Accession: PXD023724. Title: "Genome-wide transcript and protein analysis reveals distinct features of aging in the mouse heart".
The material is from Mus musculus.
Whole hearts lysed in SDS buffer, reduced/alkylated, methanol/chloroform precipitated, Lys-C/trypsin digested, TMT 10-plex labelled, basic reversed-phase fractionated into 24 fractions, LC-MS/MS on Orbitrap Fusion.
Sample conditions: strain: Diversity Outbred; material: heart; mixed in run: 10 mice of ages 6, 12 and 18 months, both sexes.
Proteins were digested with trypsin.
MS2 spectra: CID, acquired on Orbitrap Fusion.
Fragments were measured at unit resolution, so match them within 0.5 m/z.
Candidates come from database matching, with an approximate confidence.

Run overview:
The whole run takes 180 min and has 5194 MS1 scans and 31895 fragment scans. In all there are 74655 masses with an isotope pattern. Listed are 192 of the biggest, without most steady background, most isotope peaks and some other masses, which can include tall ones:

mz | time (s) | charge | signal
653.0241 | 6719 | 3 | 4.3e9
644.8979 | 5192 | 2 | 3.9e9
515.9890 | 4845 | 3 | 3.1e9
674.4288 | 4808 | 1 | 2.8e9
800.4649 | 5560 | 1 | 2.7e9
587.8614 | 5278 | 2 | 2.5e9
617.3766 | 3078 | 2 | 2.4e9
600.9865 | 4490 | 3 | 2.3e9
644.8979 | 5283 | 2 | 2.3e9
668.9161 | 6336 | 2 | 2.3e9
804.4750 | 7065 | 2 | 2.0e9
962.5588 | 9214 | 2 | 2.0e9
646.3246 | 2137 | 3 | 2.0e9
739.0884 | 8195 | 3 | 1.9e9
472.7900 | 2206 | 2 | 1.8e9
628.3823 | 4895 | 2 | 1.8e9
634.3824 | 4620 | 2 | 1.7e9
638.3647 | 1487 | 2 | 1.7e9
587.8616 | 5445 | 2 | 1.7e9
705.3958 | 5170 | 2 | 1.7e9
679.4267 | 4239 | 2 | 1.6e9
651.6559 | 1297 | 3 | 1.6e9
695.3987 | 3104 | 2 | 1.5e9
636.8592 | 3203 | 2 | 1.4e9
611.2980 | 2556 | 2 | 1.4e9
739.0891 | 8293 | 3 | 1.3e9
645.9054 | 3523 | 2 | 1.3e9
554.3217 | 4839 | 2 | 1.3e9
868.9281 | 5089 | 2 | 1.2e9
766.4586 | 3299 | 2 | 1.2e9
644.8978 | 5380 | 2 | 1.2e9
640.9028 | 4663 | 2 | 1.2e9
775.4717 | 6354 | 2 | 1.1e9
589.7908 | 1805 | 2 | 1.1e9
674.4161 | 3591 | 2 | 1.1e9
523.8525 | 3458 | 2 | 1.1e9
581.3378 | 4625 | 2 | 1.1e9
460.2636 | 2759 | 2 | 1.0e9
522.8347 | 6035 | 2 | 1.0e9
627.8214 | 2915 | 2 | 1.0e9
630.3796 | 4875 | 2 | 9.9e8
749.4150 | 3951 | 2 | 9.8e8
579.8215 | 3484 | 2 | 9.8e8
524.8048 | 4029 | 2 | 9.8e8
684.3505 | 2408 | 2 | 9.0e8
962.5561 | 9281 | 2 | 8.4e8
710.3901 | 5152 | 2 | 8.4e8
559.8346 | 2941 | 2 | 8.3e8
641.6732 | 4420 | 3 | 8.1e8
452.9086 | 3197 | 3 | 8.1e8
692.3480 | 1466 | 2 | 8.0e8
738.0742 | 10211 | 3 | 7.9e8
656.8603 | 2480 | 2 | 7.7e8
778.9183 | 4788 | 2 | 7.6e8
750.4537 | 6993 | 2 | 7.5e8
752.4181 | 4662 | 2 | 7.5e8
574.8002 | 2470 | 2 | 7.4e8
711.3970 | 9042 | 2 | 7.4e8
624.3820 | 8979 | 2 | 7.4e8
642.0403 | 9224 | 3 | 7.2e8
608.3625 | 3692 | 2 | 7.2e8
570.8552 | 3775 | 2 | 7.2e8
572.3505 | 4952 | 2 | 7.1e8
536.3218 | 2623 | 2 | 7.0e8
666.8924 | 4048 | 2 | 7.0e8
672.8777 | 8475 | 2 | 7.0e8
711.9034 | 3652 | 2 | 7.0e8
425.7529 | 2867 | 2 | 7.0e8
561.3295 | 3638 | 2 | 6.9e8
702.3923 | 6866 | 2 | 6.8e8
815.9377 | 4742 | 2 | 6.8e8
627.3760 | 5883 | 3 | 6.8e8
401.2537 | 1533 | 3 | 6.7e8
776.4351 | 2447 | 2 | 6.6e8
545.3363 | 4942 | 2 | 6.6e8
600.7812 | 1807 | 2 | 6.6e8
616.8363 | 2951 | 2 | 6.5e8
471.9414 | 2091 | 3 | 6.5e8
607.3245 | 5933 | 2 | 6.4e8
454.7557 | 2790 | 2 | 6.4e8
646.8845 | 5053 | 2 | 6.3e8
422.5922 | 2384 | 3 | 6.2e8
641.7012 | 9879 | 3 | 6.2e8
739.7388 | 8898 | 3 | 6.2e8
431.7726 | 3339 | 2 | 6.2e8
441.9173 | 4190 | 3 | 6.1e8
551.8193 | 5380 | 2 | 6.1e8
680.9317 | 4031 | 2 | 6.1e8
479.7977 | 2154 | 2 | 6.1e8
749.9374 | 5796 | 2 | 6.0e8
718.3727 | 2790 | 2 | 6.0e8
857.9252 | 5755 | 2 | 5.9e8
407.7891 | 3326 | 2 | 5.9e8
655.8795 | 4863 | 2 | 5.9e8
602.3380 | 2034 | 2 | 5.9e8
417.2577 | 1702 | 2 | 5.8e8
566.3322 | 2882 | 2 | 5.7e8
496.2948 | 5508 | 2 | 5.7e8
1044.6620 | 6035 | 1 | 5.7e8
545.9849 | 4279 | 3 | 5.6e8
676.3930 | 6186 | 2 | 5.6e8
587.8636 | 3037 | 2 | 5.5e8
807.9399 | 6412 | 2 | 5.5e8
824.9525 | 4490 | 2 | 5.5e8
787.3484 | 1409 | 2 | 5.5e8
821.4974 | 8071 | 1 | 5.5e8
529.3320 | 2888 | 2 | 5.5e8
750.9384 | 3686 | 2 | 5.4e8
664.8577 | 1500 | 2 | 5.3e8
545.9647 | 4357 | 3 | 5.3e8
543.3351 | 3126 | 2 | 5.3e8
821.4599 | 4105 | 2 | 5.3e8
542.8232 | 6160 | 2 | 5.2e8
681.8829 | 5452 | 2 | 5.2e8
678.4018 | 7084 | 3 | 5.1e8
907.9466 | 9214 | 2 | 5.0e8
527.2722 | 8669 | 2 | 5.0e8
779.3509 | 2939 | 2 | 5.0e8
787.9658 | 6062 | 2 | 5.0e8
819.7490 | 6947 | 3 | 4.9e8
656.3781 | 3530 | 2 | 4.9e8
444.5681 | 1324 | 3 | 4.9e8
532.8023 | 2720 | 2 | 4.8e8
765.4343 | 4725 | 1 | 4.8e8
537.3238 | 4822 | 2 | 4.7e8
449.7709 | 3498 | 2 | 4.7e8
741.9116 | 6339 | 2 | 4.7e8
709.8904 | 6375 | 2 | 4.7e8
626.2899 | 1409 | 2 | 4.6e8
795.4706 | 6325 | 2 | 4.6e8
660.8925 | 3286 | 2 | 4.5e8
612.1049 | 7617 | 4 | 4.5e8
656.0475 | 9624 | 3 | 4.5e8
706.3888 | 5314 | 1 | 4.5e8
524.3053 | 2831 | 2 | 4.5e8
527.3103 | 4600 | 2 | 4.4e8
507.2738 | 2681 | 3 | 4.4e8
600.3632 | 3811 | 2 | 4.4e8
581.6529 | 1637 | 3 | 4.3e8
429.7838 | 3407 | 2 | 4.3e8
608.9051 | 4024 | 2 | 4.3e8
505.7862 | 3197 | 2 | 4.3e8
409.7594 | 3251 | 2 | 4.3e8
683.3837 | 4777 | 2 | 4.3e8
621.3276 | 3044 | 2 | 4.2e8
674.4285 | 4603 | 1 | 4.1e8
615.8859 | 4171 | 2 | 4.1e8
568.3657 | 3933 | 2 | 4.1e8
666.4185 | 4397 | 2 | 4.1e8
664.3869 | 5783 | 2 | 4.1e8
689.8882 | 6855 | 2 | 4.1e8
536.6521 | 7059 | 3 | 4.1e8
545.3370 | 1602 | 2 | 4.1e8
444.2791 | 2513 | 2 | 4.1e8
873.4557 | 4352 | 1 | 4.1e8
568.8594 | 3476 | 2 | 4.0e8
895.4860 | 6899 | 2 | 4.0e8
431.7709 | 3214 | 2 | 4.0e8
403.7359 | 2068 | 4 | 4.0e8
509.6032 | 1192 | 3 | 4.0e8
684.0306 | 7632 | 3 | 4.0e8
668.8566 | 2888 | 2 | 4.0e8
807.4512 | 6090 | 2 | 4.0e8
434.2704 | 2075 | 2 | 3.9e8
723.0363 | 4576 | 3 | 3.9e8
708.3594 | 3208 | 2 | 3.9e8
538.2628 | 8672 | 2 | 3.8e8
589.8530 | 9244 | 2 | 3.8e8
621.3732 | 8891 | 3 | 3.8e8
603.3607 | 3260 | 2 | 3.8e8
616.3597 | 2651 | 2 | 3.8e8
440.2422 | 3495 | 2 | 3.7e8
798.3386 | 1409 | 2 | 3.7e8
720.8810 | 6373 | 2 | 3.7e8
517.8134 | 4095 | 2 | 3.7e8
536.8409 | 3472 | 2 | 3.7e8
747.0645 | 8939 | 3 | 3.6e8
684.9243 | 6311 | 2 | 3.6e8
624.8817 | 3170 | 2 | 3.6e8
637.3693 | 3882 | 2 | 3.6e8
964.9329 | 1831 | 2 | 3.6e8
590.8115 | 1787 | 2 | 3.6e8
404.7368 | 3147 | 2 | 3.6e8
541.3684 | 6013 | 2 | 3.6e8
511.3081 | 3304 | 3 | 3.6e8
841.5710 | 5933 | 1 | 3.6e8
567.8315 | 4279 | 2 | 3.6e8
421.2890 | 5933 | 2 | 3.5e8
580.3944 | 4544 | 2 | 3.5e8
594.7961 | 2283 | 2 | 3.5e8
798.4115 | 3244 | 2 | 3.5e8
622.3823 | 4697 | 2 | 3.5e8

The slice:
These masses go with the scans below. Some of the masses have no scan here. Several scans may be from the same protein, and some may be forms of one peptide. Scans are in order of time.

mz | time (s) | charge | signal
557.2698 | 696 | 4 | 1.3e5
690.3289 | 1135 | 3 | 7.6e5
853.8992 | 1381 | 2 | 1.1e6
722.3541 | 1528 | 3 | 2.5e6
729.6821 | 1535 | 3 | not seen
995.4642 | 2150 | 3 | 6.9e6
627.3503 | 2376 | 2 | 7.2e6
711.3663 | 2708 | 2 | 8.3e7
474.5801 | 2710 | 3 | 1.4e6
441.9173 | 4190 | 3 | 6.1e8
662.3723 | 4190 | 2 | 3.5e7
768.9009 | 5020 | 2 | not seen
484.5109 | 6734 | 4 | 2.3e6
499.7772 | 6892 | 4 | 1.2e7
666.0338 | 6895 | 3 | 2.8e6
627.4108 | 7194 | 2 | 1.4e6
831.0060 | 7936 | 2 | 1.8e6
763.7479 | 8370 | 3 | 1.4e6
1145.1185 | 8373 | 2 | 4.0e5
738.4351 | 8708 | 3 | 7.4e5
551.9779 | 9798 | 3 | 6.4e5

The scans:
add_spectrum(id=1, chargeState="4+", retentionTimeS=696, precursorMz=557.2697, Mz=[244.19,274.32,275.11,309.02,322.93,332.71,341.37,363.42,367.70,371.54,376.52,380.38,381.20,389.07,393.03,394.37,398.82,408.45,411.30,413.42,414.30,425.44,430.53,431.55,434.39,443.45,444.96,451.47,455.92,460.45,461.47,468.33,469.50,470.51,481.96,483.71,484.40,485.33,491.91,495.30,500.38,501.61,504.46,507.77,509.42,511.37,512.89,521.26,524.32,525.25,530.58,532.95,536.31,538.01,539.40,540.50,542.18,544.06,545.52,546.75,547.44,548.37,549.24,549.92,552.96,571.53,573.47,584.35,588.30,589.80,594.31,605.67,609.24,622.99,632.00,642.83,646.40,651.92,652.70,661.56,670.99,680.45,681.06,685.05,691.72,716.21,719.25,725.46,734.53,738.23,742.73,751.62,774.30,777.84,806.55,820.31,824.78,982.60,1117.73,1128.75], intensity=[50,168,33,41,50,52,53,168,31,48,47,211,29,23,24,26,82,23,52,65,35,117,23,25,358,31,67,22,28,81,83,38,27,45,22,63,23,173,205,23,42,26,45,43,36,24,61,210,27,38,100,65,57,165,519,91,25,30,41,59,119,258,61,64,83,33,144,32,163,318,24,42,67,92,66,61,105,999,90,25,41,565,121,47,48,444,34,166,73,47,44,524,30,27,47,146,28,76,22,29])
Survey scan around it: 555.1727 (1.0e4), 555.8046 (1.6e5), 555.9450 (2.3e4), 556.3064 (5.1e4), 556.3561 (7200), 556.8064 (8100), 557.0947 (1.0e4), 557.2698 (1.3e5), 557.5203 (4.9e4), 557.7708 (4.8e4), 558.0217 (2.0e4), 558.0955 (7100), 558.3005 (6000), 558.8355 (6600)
Assigned peaks: 274.32 y2, 363.42 y6++, 380.38 b4++, 398.82 y7++, 434.39 y8++, 460.45 y4, 491.91 y9++, 538.01 b7++, 552.96 prec-H2O++++, 573.47 b8++, 588.30 y5, 589.80 b14+++, 622.99 b9++, 651.92 b16+++, 680.45 b10++, 716.21 b11++, 725.46 y6, 751.62 b12++, 820.31 b13++, 982.60 y9
Best candidate: [TMT6plex]-REEDEEGAVN[Deamidated]AAHQGEVR
Confidence: firm, 99%
Protein: Versican core protein (Vcan, E9PYH0)

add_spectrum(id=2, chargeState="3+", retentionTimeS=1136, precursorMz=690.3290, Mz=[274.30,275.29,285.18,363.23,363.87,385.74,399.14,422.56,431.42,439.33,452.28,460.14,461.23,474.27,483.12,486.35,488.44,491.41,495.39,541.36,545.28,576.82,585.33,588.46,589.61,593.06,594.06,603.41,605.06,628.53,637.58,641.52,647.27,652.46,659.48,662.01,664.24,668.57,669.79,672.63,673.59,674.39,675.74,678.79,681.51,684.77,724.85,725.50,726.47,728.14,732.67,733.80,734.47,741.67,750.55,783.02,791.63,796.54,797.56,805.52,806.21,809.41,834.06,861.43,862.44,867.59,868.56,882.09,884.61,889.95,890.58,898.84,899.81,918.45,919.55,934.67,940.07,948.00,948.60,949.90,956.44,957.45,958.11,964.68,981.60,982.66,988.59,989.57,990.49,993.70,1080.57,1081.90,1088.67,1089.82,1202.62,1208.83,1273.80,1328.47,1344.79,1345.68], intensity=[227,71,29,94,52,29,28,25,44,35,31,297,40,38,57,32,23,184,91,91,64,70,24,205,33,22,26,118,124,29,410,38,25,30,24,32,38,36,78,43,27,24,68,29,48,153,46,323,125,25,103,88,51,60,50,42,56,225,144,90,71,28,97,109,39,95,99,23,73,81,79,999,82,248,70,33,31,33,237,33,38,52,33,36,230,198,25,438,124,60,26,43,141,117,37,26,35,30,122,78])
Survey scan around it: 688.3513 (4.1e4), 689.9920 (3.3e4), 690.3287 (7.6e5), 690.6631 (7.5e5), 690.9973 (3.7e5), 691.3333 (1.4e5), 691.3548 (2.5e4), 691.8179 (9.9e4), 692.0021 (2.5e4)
Relative to scan 1, the neutral mass is about 157.08 Da lighter. Recurring here: that scan's y2, y5, y6, y6++ and y9++. Shifted by that mass, divided by the ion's charge: scan 1's b8++ to 495.39 (b7++ here), b11++ to 637.58 (b10++ here).
Assigned peaks: 274.30 y2, 363.23 y6++, 488.44 b2, 491.41 y9++, 495.39 b7++, 588.46 y5, 589.61 y5 isotope, 603.41 b3, 605.06 y12++, 637.58 b10++, 684.77 prec-H2O+++, 725.50 y6, 726.47 y6 isotope, 732.67 b12-H2O++, 791.63 y15++, 796.54 y7, 797.56 y7 isotope, 805.52 b13++, 834.06 b14++, 861.43 b5, 862.44 b5 isotope, 867.59 y8, 898.84 b15++, 918.45 b6, 919.55 b6 isotope, 981.60 y9, 989.57 b7, 990.49 b7 isotope, 1088.67 b8, 1089.82 b8 isotope, 1202.62 b9, 1208.83 y12, 1273.80 b10, 1344.79 b11, 1345.68 b11 isotope
Best candidate: [TMT6plex]-EEDEEGAVNAAHQGEVR
Confidence: firm, 99%
Protein: Versican core protein (Vcan, E9PYH0)

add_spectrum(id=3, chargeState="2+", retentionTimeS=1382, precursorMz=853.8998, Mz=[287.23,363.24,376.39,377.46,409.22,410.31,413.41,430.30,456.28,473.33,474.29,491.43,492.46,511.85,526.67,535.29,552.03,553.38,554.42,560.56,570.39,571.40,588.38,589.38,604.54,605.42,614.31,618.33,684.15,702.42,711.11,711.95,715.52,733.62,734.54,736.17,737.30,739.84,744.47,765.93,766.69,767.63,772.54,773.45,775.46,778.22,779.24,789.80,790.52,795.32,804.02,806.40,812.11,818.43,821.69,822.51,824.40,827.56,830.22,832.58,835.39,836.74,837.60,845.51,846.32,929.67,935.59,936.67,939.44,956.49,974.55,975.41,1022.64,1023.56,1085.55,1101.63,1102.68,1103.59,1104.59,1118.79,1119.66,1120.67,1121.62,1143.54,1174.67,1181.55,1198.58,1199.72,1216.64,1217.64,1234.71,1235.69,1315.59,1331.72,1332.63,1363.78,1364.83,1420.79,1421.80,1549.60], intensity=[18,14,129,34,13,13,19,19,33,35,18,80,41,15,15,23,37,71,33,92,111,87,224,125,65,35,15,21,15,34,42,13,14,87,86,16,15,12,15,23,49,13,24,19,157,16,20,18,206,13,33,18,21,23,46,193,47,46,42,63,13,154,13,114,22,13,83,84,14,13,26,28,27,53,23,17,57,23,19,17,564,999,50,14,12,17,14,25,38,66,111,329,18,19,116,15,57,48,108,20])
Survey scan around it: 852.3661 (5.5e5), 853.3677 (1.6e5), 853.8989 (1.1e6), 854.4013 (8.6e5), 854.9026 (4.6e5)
Assigned peaks: 376.39 y1, 377.46 y1 isotope, 456.28 b5-NH3, 473.33 b5, 491.43 y2, 560.56 y8++, 570.39 b6-H2O, 588.38 b6, 604.54 y3, 711.11 y11++, 733.62 y4, 772.54 b8, 935.59 y6, 974.55 b10, 1022.64 y7, 1085.55 b11-H2O, 1102.68 y8-NH3, 1119.66 y8, 1199.72 b12-NH3, 1216.64 b12, 1217.64 y9-NH3, 1234.71 y9, 1420.79 y11
Best candidate: TGQGEDPSSDELDK[TMT6plex]
Confidence: firm, 99%
Protein: E3 UFM1-protein ligase 1 (Ufl1, Q8CCJ3)

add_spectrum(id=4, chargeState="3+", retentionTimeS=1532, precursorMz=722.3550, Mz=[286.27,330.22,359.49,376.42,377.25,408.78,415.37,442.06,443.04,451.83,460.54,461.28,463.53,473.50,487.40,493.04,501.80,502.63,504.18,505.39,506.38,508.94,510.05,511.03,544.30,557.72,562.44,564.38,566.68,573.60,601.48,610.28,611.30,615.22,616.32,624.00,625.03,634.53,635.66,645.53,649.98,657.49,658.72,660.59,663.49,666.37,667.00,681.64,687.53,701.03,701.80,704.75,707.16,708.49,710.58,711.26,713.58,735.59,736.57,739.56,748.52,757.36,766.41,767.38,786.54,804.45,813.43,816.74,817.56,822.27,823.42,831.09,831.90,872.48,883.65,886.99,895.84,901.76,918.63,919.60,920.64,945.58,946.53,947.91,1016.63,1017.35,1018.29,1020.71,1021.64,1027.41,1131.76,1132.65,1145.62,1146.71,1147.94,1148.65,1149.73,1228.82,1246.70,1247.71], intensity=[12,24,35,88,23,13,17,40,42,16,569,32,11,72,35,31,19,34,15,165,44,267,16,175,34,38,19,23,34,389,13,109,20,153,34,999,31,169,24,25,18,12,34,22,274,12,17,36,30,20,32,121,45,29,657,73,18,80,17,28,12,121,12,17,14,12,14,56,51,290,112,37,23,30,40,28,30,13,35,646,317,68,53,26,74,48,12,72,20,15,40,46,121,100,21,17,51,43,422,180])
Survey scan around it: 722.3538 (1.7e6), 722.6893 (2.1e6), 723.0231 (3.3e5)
Assigned peaks: 376.42 y1, 377.25 y1 isotope, 460.54 y6++, 505.39 y2, 506.38 y2 isotope, 508.94 b7++, 511.03 y7++, 573.60 b8++, 624.00 b9++, 634.53 y3, 635.66 y3 isotope, 663.49 b10-H2O++, 687.53 b4, 735.59 y4, 736.57 y4 isotope, 757.36 b12-H2O++, 822.27 b13-H2O++, 919.60 y6, 920.64 y6 isotope, 945.58 b6, 946.53 b6 isotope, 1016.63 b7, 1020.71 y7, 1021.64 y7 isotope, 1145.62 b8, 1146.71 b8 isotope, 1149.73 y8, 1246.70 b9, 1247.71 b9 isotope
Best candidate: [TMT6plex]-EQEAEEAETPSTEEK[TMT6plex]
Confidence: firm, 99%
Protein: m7GpppX diphosphatase (Dcps, Q9DAR7)

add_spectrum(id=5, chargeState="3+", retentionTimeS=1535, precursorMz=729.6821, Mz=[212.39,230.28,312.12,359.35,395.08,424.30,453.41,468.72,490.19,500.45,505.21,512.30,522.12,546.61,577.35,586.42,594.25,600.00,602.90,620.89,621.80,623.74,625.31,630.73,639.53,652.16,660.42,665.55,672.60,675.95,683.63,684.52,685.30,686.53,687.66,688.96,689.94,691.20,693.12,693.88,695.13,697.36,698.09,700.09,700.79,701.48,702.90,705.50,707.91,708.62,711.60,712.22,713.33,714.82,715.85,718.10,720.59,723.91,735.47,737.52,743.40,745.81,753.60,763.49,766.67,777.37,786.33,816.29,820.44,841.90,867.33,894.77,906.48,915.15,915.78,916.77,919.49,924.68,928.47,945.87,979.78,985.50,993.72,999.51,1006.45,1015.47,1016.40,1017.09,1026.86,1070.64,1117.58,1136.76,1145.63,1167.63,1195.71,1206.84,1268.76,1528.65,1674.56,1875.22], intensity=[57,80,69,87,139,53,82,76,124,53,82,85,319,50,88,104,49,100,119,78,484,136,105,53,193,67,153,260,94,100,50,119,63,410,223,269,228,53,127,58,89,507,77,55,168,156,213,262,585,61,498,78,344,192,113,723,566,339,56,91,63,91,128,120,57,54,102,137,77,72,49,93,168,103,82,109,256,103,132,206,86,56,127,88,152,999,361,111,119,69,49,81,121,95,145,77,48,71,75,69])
Assigned peaks: no assignments
Best candidate: unknown

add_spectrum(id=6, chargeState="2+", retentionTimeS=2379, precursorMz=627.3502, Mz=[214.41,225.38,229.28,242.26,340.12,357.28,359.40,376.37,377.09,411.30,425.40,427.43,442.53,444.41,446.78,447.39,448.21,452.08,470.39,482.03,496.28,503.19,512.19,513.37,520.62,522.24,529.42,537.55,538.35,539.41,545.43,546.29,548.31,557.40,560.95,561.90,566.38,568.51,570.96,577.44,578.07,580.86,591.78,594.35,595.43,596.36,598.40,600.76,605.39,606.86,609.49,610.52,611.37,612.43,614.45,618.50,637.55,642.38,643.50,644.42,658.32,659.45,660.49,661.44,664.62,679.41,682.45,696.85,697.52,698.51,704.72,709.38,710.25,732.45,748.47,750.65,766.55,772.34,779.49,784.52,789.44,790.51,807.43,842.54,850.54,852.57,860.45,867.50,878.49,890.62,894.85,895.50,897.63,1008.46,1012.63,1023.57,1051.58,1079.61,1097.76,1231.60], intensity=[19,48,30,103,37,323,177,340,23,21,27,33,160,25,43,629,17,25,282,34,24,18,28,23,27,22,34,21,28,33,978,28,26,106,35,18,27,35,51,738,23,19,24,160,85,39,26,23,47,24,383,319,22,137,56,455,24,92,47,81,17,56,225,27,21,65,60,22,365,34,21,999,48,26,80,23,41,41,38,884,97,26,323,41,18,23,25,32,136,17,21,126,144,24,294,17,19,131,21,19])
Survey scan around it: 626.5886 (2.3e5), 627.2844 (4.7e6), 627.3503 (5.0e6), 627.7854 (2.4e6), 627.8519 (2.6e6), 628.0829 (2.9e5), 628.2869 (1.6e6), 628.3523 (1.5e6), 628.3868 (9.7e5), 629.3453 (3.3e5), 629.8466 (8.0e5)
Assigned peaks: 242.26 b2, 357.28 b3, 359.40 y1-NH3, 376.37 y1, 447.39 y2, 448.21 y2 isotope, 470.39 b4, 529.42 a5, 539.41 b5-H2O, 557.40 b5, 610.52 y3, 611.37 y3 isotope, 618.50 prec-H2O++, 644.42 b6, 679.41 y4-H2O, 697.52 y4, 698.51 y4 isotope, 766.55 y5-H2O, 779.49 a7, 784.52 y5, 789.44 b7-H2O, 807.43 b7, 860.45 b8-H2O, 878.49 b8, 897.63 y6, 1012.63 y7
Best candidate: LQDISSYAK[TMT6plex]
Confidence: firm, 99%
Protein: Desmoplakin (Dsp, E9Q557)

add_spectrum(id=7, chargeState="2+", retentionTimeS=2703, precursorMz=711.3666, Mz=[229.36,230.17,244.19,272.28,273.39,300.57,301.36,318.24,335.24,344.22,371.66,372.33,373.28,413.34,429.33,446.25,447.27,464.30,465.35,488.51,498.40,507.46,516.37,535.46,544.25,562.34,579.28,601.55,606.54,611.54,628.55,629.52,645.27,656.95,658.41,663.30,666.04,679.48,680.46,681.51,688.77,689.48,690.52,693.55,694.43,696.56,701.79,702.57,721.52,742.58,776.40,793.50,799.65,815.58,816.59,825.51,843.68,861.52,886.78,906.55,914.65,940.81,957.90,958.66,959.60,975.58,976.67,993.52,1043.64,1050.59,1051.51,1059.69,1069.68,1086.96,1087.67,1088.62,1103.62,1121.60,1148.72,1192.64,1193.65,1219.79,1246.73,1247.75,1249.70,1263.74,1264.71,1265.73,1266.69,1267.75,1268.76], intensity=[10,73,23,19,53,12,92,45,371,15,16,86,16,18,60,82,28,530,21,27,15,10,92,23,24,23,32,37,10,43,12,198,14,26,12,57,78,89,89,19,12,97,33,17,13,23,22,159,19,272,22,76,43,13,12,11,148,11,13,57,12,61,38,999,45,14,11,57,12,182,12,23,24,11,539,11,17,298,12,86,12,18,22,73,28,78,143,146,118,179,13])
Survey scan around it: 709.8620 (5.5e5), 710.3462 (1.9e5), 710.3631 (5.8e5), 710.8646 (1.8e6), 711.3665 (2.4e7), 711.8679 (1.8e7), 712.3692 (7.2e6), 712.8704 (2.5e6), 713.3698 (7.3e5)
Assigned peaks: 273.39 a1, 301.36 b1, 318.24 y2-NH3, 335.24 y2, 372.33 b2, 373.28 b2 isotope, 429.33 b3, 446.25 y3-H2O, 464.30 y3, 465.35 y3 isotope, 516.37 b4, 562.34 y4-NH3, 579.28 y4, 601.55 a5, 611.54 b5-H2O, 629.52 b5, 663.30 y5-NH3, 680.46 y5, 681.51 y5 isotope, 702.57 prec-H2O++, 742.58 b6, 776.40 y6-NH3, 793.50 y6, 843.68 b7, 906.55 y7, 958.66 b8, 959.60 b8 isotope, 993.52 y8, 1050.59 y9, 1051.51 y9 isotope, 1059.69 a9, 1069.68 b9-H2O, 1087.67 b9, 1088.62 b9 isotope, 1121.60 y10, 1247.75 b10
Best candidate: [TMT6plex]-AAGSLLTDEC[Carbamidomethyl]R
Confidence: firm, 99%
Protein: ADP-ribose glycohydrolase MACROD1 (Macrod1, Q922B1)

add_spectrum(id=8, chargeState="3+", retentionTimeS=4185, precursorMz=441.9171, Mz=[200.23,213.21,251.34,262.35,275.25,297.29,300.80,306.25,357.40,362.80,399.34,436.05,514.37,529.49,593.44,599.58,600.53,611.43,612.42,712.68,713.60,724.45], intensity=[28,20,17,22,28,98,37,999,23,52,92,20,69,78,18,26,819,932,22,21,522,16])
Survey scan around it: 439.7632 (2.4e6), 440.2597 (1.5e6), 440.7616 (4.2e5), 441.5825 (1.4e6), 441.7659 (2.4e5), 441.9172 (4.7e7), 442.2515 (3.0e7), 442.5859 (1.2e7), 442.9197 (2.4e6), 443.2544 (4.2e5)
Assigned peaks: 200.23 y3++, 262.35 y2, 297.29 y5-H2O++, 306.25 y5++, 357.40 b4++, 362.80 y6++, 399.34 y3, 436.05 prec-H2O+++, 514.37 y4, 529.49 b2, 600.53 b3, 611.43 y5, 612.42 y5 isotope, 713.60 b4, 724.45 y6
Best candidate: [TMT6plex]-WLAIPDHSR
Confidence: firm, 99%
Protein: Enoyl-CoA delta isomerase 1, mitochondrial (Eci1, P42125)

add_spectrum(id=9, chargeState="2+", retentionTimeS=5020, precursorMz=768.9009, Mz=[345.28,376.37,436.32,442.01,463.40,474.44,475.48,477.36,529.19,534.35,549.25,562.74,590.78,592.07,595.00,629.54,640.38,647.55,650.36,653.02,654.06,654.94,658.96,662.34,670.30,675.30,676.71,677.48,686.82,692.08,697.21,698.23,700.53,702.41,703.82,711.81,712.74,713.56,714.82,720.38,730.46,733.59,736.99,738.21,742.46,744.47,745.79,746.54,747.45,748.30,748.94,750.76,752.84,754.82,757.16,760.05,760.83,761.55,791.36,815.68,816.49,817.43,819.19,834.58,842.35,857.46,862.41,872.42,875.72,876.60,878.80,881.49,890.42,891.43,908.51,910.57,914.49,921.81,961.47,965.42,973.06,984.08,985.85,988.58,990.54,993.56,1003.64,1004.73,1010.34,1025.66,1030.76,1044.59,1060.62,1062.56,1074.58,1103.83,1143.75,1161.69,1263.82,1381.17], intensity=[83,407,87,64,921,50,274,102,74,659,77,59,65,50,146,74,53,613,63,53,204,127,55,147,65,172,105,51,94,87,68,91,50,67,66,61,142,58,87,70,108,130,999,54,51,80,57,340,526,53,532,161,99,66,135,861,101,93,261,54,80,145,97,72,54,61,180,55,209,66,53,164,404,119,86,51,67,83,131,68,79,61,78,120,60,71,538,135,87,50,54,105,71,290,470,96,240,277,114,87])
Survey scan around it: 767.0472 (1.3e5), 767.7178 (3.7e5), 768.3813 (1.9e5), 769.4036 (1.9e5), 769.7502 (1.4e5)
Assigned peaks: 376.37 y1, 463.40 y2, 534.35 y3, 549.25 b4, 629.54 y4-H2O, 647.55 y4, 662.34 b5, 712.74 y10++, 746.54 y5, 760.05 prec-H2O++, 791.36 b6, 872.42 b7-H2O, 875.72 y6, 876.60 y6 isotope, 890.42 b7, 891.43 b7 isotope, 988.58 y7, 1003.64 b8, 1004.73 b8 isotope, 1074.58 b9, 1103.83 y8, 1161.69 b10, 1263.82 y9
Best candidate: IC[Carbamidomethyl]C[Carbamidomethyl]DLEVLASK[TMT6plex]
Confidence: firm, 99%
Protein: Propionyl-CoA carboxylase beta chain, mitochondrial (Pccb, Q99MN9)

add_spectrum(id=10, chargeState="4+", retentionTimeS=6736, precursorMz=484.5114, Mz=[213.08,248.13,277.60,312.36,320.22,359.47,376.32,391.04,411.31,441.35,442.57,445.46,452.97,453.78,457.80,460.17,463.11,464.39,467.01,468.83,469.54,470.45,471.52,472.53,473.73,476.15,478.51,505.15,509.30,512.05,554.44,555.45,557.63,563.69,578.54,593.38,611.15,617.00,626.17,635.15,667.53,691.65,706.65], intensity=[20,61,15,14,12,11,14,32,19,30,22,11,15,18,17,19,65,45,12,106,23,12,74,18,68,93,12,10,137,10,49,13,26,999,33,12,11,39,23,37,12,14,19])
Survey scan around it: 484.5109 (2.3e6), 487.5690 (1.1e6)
Assigned peaks: 441.35 y3, 554.44 y4, 555.45 y4 isotope, 578.54 b8++
Best candidate: [TMT6plex]-SC[Carbamidomethyl]YLSSLDLLLEHR
Confidence: good, 90%
Protein: ADP-ribose glycohydrolase MACROD1 (Macrod1, Q922B1)

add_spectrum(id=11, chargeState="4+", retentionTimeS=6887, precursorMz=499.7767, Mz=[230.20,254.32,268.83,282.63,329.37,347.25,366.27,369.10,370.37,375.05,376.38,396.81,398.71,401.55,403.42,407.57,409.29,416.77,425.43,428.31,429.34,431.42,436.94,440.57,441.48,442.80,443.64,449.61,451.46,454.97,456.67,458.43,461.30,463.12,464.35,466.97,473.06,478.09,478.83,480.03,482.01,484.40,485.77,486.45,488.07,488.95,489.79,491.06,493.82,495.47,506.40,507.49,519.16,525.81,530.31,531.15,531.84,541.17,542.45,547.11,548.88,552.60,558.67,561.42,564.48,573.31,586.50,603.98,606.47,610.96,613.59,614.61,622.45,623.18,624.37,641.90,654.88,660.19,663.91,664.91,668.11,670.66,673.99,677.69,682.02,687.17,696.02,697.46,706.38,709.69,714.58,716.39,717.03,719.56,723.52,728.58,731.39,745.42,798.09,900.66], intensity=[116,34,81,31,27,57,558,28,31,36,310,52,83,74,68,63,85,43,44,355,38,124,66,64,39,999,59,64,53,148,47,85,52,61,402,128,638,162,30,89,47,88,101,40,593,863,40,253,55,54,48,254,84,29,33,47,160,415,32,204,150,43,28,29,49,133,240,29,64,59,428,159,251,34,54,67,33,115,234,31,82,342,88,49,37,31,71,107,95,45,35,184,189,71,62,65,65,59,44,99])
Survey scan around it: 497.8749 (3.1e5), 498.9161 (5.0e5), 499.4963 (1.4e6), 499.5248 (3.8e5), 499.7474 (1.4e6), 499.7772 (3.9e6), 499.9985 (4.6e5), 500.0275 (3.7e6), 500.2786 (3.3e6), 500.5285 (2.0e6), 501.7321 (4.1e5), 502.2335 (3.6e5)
Assigned peaks: 329.37 b1, 376.38 y1, 507.49 y2, 547.11 b8++, 606.47 y3, 613.59 y10++, 663.91 y11++, 670.66 b4, 677.69 y4
Best candidate: [TMT6plex]-VLVETEGPAGVAVMK[TMT6plex] plus a calcium ion in place of two protons (+37.947 Da), site not determined
Confidence: good, 90%
Protein: Enoyl-CoA delta isomerase 1, mitochondrial (Eci1, P42125)

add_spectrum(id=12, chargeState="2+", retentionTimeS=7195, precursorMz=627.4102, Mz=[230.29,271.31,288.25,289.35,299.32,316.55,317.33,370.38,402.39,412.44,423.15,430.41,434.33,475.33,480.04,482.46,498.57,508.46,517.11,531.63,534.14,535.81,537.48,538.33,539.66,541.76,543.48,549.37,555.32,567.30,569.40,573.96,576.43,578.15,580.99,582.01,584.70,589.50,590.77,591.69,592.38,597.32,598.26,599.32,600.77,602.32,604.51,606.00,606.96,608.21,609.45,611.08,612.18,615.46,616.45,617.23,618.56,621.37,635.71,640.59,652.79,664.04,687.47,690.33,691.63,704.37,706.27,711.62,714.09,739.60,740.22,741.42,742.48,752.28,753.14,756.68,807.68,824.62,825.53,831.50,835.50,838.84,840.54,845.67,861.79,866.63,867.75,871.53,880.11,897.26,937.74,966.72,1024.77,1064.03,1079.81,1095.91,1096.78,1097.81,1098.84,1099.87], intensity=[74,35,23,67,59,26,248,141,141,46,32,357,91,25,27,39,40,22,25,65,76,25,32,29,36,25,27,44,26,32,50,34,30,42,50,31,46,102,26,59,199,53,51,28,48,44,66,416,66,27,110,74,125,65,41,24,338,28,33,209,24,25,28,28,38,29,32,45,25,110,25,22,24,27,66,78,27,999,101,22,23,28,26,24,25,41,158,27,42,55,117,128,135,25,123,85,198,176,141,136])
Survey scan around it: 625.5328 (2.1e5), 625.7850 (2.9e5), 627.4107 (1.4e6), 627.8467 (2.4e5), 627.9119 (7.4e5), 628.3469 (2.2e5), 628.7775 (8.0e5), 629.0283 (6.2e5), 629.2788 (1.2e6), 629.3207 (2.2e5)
Assigned peaks: 271.31 y2-NH3, 288.25 y2, 289.35 a1, 317.33 b1, 370.38 y3-NH3, 402.39 a2, 412.44 b2-H2O, 430.41 b2, 618.56 prec-H2O++, 640.59 b4, 739.60 b5, 824.62 y7, 825.53 y7 isotope, 867.75 b6, 937.74 y8, 966.72 b7, 1079.81 b8
Best candidate: [TMT6plex]-SIPIVQVLR
Confidence: firm, 98%
Protein: Proprotein convertase subtilisin/kexin type 6 (Pcsk6, F6XJP7)

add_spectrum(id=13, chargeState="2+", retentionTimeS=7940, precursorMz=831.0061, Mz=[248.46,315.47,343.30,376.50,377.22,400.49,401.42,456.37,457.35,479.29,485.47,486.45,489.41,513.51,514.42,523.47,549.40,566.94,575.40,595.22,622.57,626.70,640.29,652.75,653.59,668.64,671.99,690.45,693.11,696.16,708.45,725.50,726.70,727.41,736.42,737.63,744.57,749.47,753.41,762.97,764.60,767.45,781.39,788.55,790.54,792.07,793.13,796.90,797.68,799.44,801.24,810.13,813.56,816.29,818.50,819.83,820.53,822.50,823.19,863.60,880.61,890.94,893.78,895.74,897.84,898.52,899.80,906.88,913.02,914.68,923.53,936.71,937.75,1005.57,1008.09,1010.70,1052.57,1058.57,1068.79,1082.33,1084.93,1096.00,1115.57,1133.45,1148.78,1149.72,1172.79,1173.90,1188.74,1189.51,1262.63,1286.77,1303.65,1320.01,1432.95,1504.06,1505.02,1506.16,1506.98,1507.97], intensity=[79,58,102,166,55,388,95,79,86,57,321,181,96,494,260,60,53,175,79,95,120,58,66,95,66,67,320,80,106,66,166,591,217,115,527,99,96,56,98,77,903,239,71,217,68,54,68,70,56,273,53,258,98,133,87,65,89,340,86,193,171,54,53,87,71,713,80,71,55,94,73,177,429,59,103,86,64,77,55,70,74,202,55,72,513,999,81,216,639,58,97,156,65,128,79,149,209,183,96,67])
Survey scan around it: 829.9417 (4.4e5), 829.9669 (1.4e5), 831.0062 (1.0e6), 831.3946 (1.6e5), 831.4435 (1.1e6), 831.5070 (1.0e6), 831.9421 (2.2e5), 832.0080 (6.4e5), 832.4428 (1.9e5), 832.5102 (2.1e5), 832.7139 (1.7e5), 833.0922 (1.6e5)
Assigned peaks: 315.47 a1, 343.30 b1, 376.50 y1, 400.49 b2, 401.42 b2 isotope, 485.47 a3, 489.41 y2, 513.51 b3, 652.75 y3, 725.50 b5, 726.70 b5 isotope, 749.47 y4-NH3, 895.74 b7, 936.71 y6, 1148.78 y8, 1172.79 b9
Best candidate: [TMT6plex]-LGIPDAVNYIK[TMT6plex]
Confidence: firm, 99%
Protein: E3 UFM1-protein ligase 1 (Ufl1, Q8CCJ3)

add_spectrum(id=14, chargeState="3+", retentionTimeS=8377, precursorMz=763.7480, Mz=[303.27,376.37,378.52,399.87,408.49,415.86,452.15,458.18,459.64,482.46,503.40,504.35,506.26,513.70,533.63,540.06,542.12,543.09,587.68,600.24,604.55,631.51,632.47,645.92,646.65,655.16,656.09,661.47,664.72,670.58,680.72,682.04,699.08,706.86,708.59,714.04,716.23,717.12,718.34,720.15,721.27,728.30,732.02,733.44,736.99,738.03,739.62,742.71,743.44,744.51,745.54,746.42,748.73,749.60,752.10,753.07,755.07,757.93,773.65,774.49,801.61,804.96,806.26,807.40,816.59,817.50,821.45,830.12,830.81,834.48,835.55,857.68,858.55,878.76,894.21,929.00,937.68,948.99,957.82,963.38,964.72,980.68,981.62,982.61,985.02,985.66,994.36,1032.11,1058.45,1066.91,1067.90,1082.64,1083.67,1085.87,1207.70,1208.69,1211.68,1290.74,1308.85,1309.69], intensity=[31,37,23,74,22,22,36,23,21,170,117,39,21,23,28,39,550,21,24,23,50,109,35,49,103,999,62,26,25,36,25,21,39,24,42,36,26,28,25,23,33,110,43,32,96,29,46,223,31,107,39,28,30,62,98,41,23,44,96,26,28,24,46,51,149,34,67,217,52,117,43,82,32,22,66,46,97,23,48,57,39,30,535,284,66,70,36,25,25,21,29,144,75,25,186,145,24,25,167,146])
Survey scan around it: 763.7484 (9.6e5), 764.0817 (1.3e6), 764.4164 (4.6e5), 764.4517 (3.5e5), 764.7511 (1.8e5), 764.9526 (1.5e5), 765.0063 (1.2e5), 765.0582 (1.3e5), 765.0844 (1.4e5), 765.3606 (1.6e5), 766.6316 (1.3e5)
Assigned peaks: 303.27 y2, 503.40 y4, 504.35 y4 isotope, 542.12 y9++, 631.51 y5, 632.47 y5 isotope, 655.16 y11++, 728.30 y12++, 733.44 b5, 744.51 y6, 745.54 y6 isotope, 773.65 b12++, 816.59 b6-H2O, 817.50 b6-H2O isotope, 830.12 b13++, 834.48 b6, 835.55 b6 isotope, 857.68 y7, 858.55 y7 isotope, 937.68 b15++, 981.62 b7, 982.61 b7 isotope, 985.66 y8, 1082.64 y9, 1083.67 y9 isotope, 1207.70 b9, 1208.69 b9 isotope, 1211.68 y10, 1308.85 y11, 1309.69 y11 isotope
Best candidate: [TMT6plex]-DLSTSTFPEPQLLQSIQR
Confidence: firm, 99%
Protein: Immunity-related GTPase family M protein 3 (Igtp, Q9DCE9) (or a close relative)

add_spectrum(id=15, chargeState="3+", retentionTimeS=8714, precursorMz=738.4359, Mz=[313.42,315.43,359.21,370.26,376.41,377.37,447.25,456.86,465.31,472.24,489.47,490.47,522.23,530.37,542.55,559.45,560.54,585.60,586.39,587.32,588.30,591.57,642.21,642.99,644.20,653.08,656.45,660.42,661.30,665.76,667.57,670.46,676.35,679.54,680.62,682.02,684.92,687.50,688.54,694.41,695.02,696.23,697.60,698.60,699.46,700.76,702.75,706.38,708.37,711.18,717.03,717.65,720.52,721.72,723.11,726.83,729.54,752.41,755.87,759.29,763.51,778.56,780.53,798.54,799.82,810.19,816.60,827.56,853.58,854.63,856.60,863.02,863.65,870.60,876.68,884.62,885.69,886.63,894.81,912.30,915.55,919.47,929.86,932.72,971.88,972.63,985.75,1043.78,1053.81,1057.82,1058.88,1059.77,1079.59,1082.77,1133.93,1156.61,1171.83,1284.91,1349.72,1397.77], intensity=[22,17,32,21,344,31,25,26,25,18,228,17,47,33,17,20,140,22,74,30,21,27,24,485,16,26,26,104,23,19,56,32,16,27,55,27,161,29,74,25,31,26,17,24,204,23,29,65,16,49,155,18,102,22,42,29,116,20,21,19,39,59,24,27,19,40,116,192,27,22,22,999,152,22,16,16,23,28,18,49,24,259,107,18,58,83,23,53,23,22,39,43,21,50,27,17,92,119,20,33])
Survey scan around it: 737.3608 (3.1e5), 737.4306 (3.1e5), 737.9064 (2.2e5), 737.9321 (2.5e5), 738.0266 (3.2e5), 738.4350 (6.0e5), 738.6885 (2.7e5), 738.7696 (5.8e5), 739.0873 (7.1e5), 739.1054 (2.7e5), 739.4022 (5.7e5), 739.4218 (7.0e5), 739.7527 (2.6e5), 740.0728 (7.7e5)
Assigned peaks: 376.41 y1, 377.37 y1 isotope, 489.47 y2, 490.47 y2 isotope, 560.54 y3, 642.99 b10++, 688.54 y4, 699.46 b11++, 763.51 b12++, 816.60 y5, 827.56 b13++, 863.02 b14++, 929.86 y6, 972.63 b7, 1043.78 b8, 1171.83 b9, 1284.91 b10
Best candidate: [TMT6plex]-EITGINDAQILQQALK[TMT6plex]
Confidence: firm, 99%
Protein: Ubiquitin carboxyl-terminal hydrolase 25 (Usp25, P57080)

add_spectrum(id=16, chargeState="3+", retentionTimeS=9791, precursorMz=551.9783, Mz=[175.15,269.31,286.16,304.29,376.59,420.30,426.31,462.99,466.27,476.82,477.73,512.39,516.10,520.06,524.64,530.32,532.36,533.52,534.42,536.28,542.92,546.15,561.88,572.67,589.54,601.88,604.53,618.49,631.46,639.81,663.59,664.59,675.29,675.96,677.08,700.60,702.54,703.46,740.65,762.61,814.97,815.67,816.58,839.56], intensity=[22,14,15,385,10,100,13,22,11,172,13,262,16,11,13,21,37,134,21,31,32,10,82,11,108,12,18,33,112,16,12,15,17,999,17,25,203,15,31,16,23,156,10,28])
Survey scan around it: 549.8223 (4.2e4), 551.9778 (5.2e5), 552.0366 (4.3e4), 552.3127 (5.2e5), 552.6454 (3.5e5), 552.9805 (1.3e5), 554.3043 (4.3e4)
Assigned peaks: 175.15 y1, 304.29 y2, 420.30 y7++, 476.82 y8++ or b6++, 512.39 b7++, 532.36 y4, 533.52 y9++, 561.88 b8++, 589.54 b3, 618.49 b9++, 631.46 y5, 675.96 b10++, 702.54 y6 or b4, 740.65 b11++, 815.67 b5, 816.58 b5 isotope, 839.56 y7
Best candidate: [TMT6plex]-MLDIIHAVIDER
Confidence: firm, 99%
Protein: Propionyl-CoA carboxylase beta chain, mitochondrial (Pccb, Q99MN9)

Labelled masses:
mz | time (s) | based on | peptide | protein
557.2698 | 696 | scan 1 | [TMT6plex]-REEDEEGAVN[Deamidated]AAHQGEVR | Vcan
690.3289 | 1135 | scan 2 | [TMT6plex]-EEDEEGAVNAAHQGEVR | Vcan
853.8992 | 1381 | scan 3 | TGQGEDPSSDELDK[TMT6plex] | Ufl1
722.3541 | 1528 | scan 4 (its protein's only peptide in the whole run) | [TMT6plex]-EQEAEEAETPSTEEK[TMT6plex] | Dcps (rests on one peptide)
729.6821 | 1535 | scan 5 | not assigned | -
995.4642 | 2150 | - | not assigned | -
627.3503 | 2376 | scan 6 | LQDISSYAK[TMT6plex] | Dsp
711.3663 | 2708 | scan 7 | [TMT6plex]-AAGSLLTDEC[Carbamidomethyl]R | Macrod1
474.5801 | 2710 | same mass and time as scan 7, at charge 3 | [TMT6plex]-AAGSLLTDEC[Carbamidomethyl]R | Macrod1
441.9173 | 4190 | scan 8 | [TMT6plex]-WLAIPDHSR | Eci1
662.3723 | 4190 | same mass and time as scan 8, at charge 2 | [TMT6plex]-WLAIPDHSR | Eci1
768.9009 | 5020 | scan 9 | IC[Carbamidomethyl]C[Carbamidomethyl]DLEVLASK[TMT6plex] | Pccb
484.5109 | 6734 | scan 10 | [TMT6plex]-SC[Carbamidomethyl]YLSSLDLLLEHR | Macrod1
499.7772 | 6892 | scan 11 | [TMT6plex]-VLVETEGPAGVAVMK[TMT6plex] with a calcium ion in place of two protons (+37.947 Da) (unlocalised) | Eci1
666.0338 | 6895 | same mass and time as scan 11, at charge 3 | [TMT6plex]-VLVETEGPAGVAVMK[TMT6plex], carrying a calcium ion in place of two protons (+37.947 Da) at an undetermined site | Eci1
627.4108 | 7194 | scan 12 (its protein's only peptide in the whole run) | [TMT6plex]-SIPIVQVLR | Pcsk6 (rests on one peptide)
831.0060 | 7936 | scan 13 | [TMT6plex]-LGIPDAVNYIK[TMT6plex] | Ufl1
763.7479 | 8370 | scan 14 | [TMT6plex]-DLSTSTFPEPQLLQSIQR | Igtp (or a close relative)
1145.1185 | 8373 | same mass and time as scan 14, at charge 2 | [TMT6plex]-DLSTSTFPEPQLLQSIQR | Igtp (or a close relative)
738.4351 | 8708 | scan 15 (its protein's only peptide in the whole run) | [TMT6plex]-EITGINDAQILQQALK[TMT6plex] | Usp25 (rests on one peptide)
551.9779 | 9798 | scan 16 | [TMT6plex]-MLDIIHAVIDER | Pccb

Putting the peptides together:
- Scans 1 and 2: 2 peptides of Versican core protein (Vcan, E9PYH0). These scans cover residues 1694-1711 of its 3354 residues.
- Scans 3 and 13: 2 peptides of E3 UFM1-protein ligase 1 (Ufl1, Q8CCJ3). These scans cover residues 275-285 and 745-758 of its 793 residues.
- Scans 7 and 10: 2 peptides of ADP-ribose glycohydrolase MACROD1 (Macrod1, Q922B1). These scans cover residues 188-198 and 243-256 of its 323 residues.
- Scans 8 and 11: 2 peptides of Enoyl-CoA delta isomerase 1, mitochondrial (Eci1, P42125). These scans cover residues 34-48 and 230-238 of its 289 residues.
- Scans 9 and 16: 2 peptides of Propionyl-CoA carboxylase beta chain, mitochondrial (Pccb, Q99MN9). These scans cover residues 318-329 and 517-527 of its 541 residues.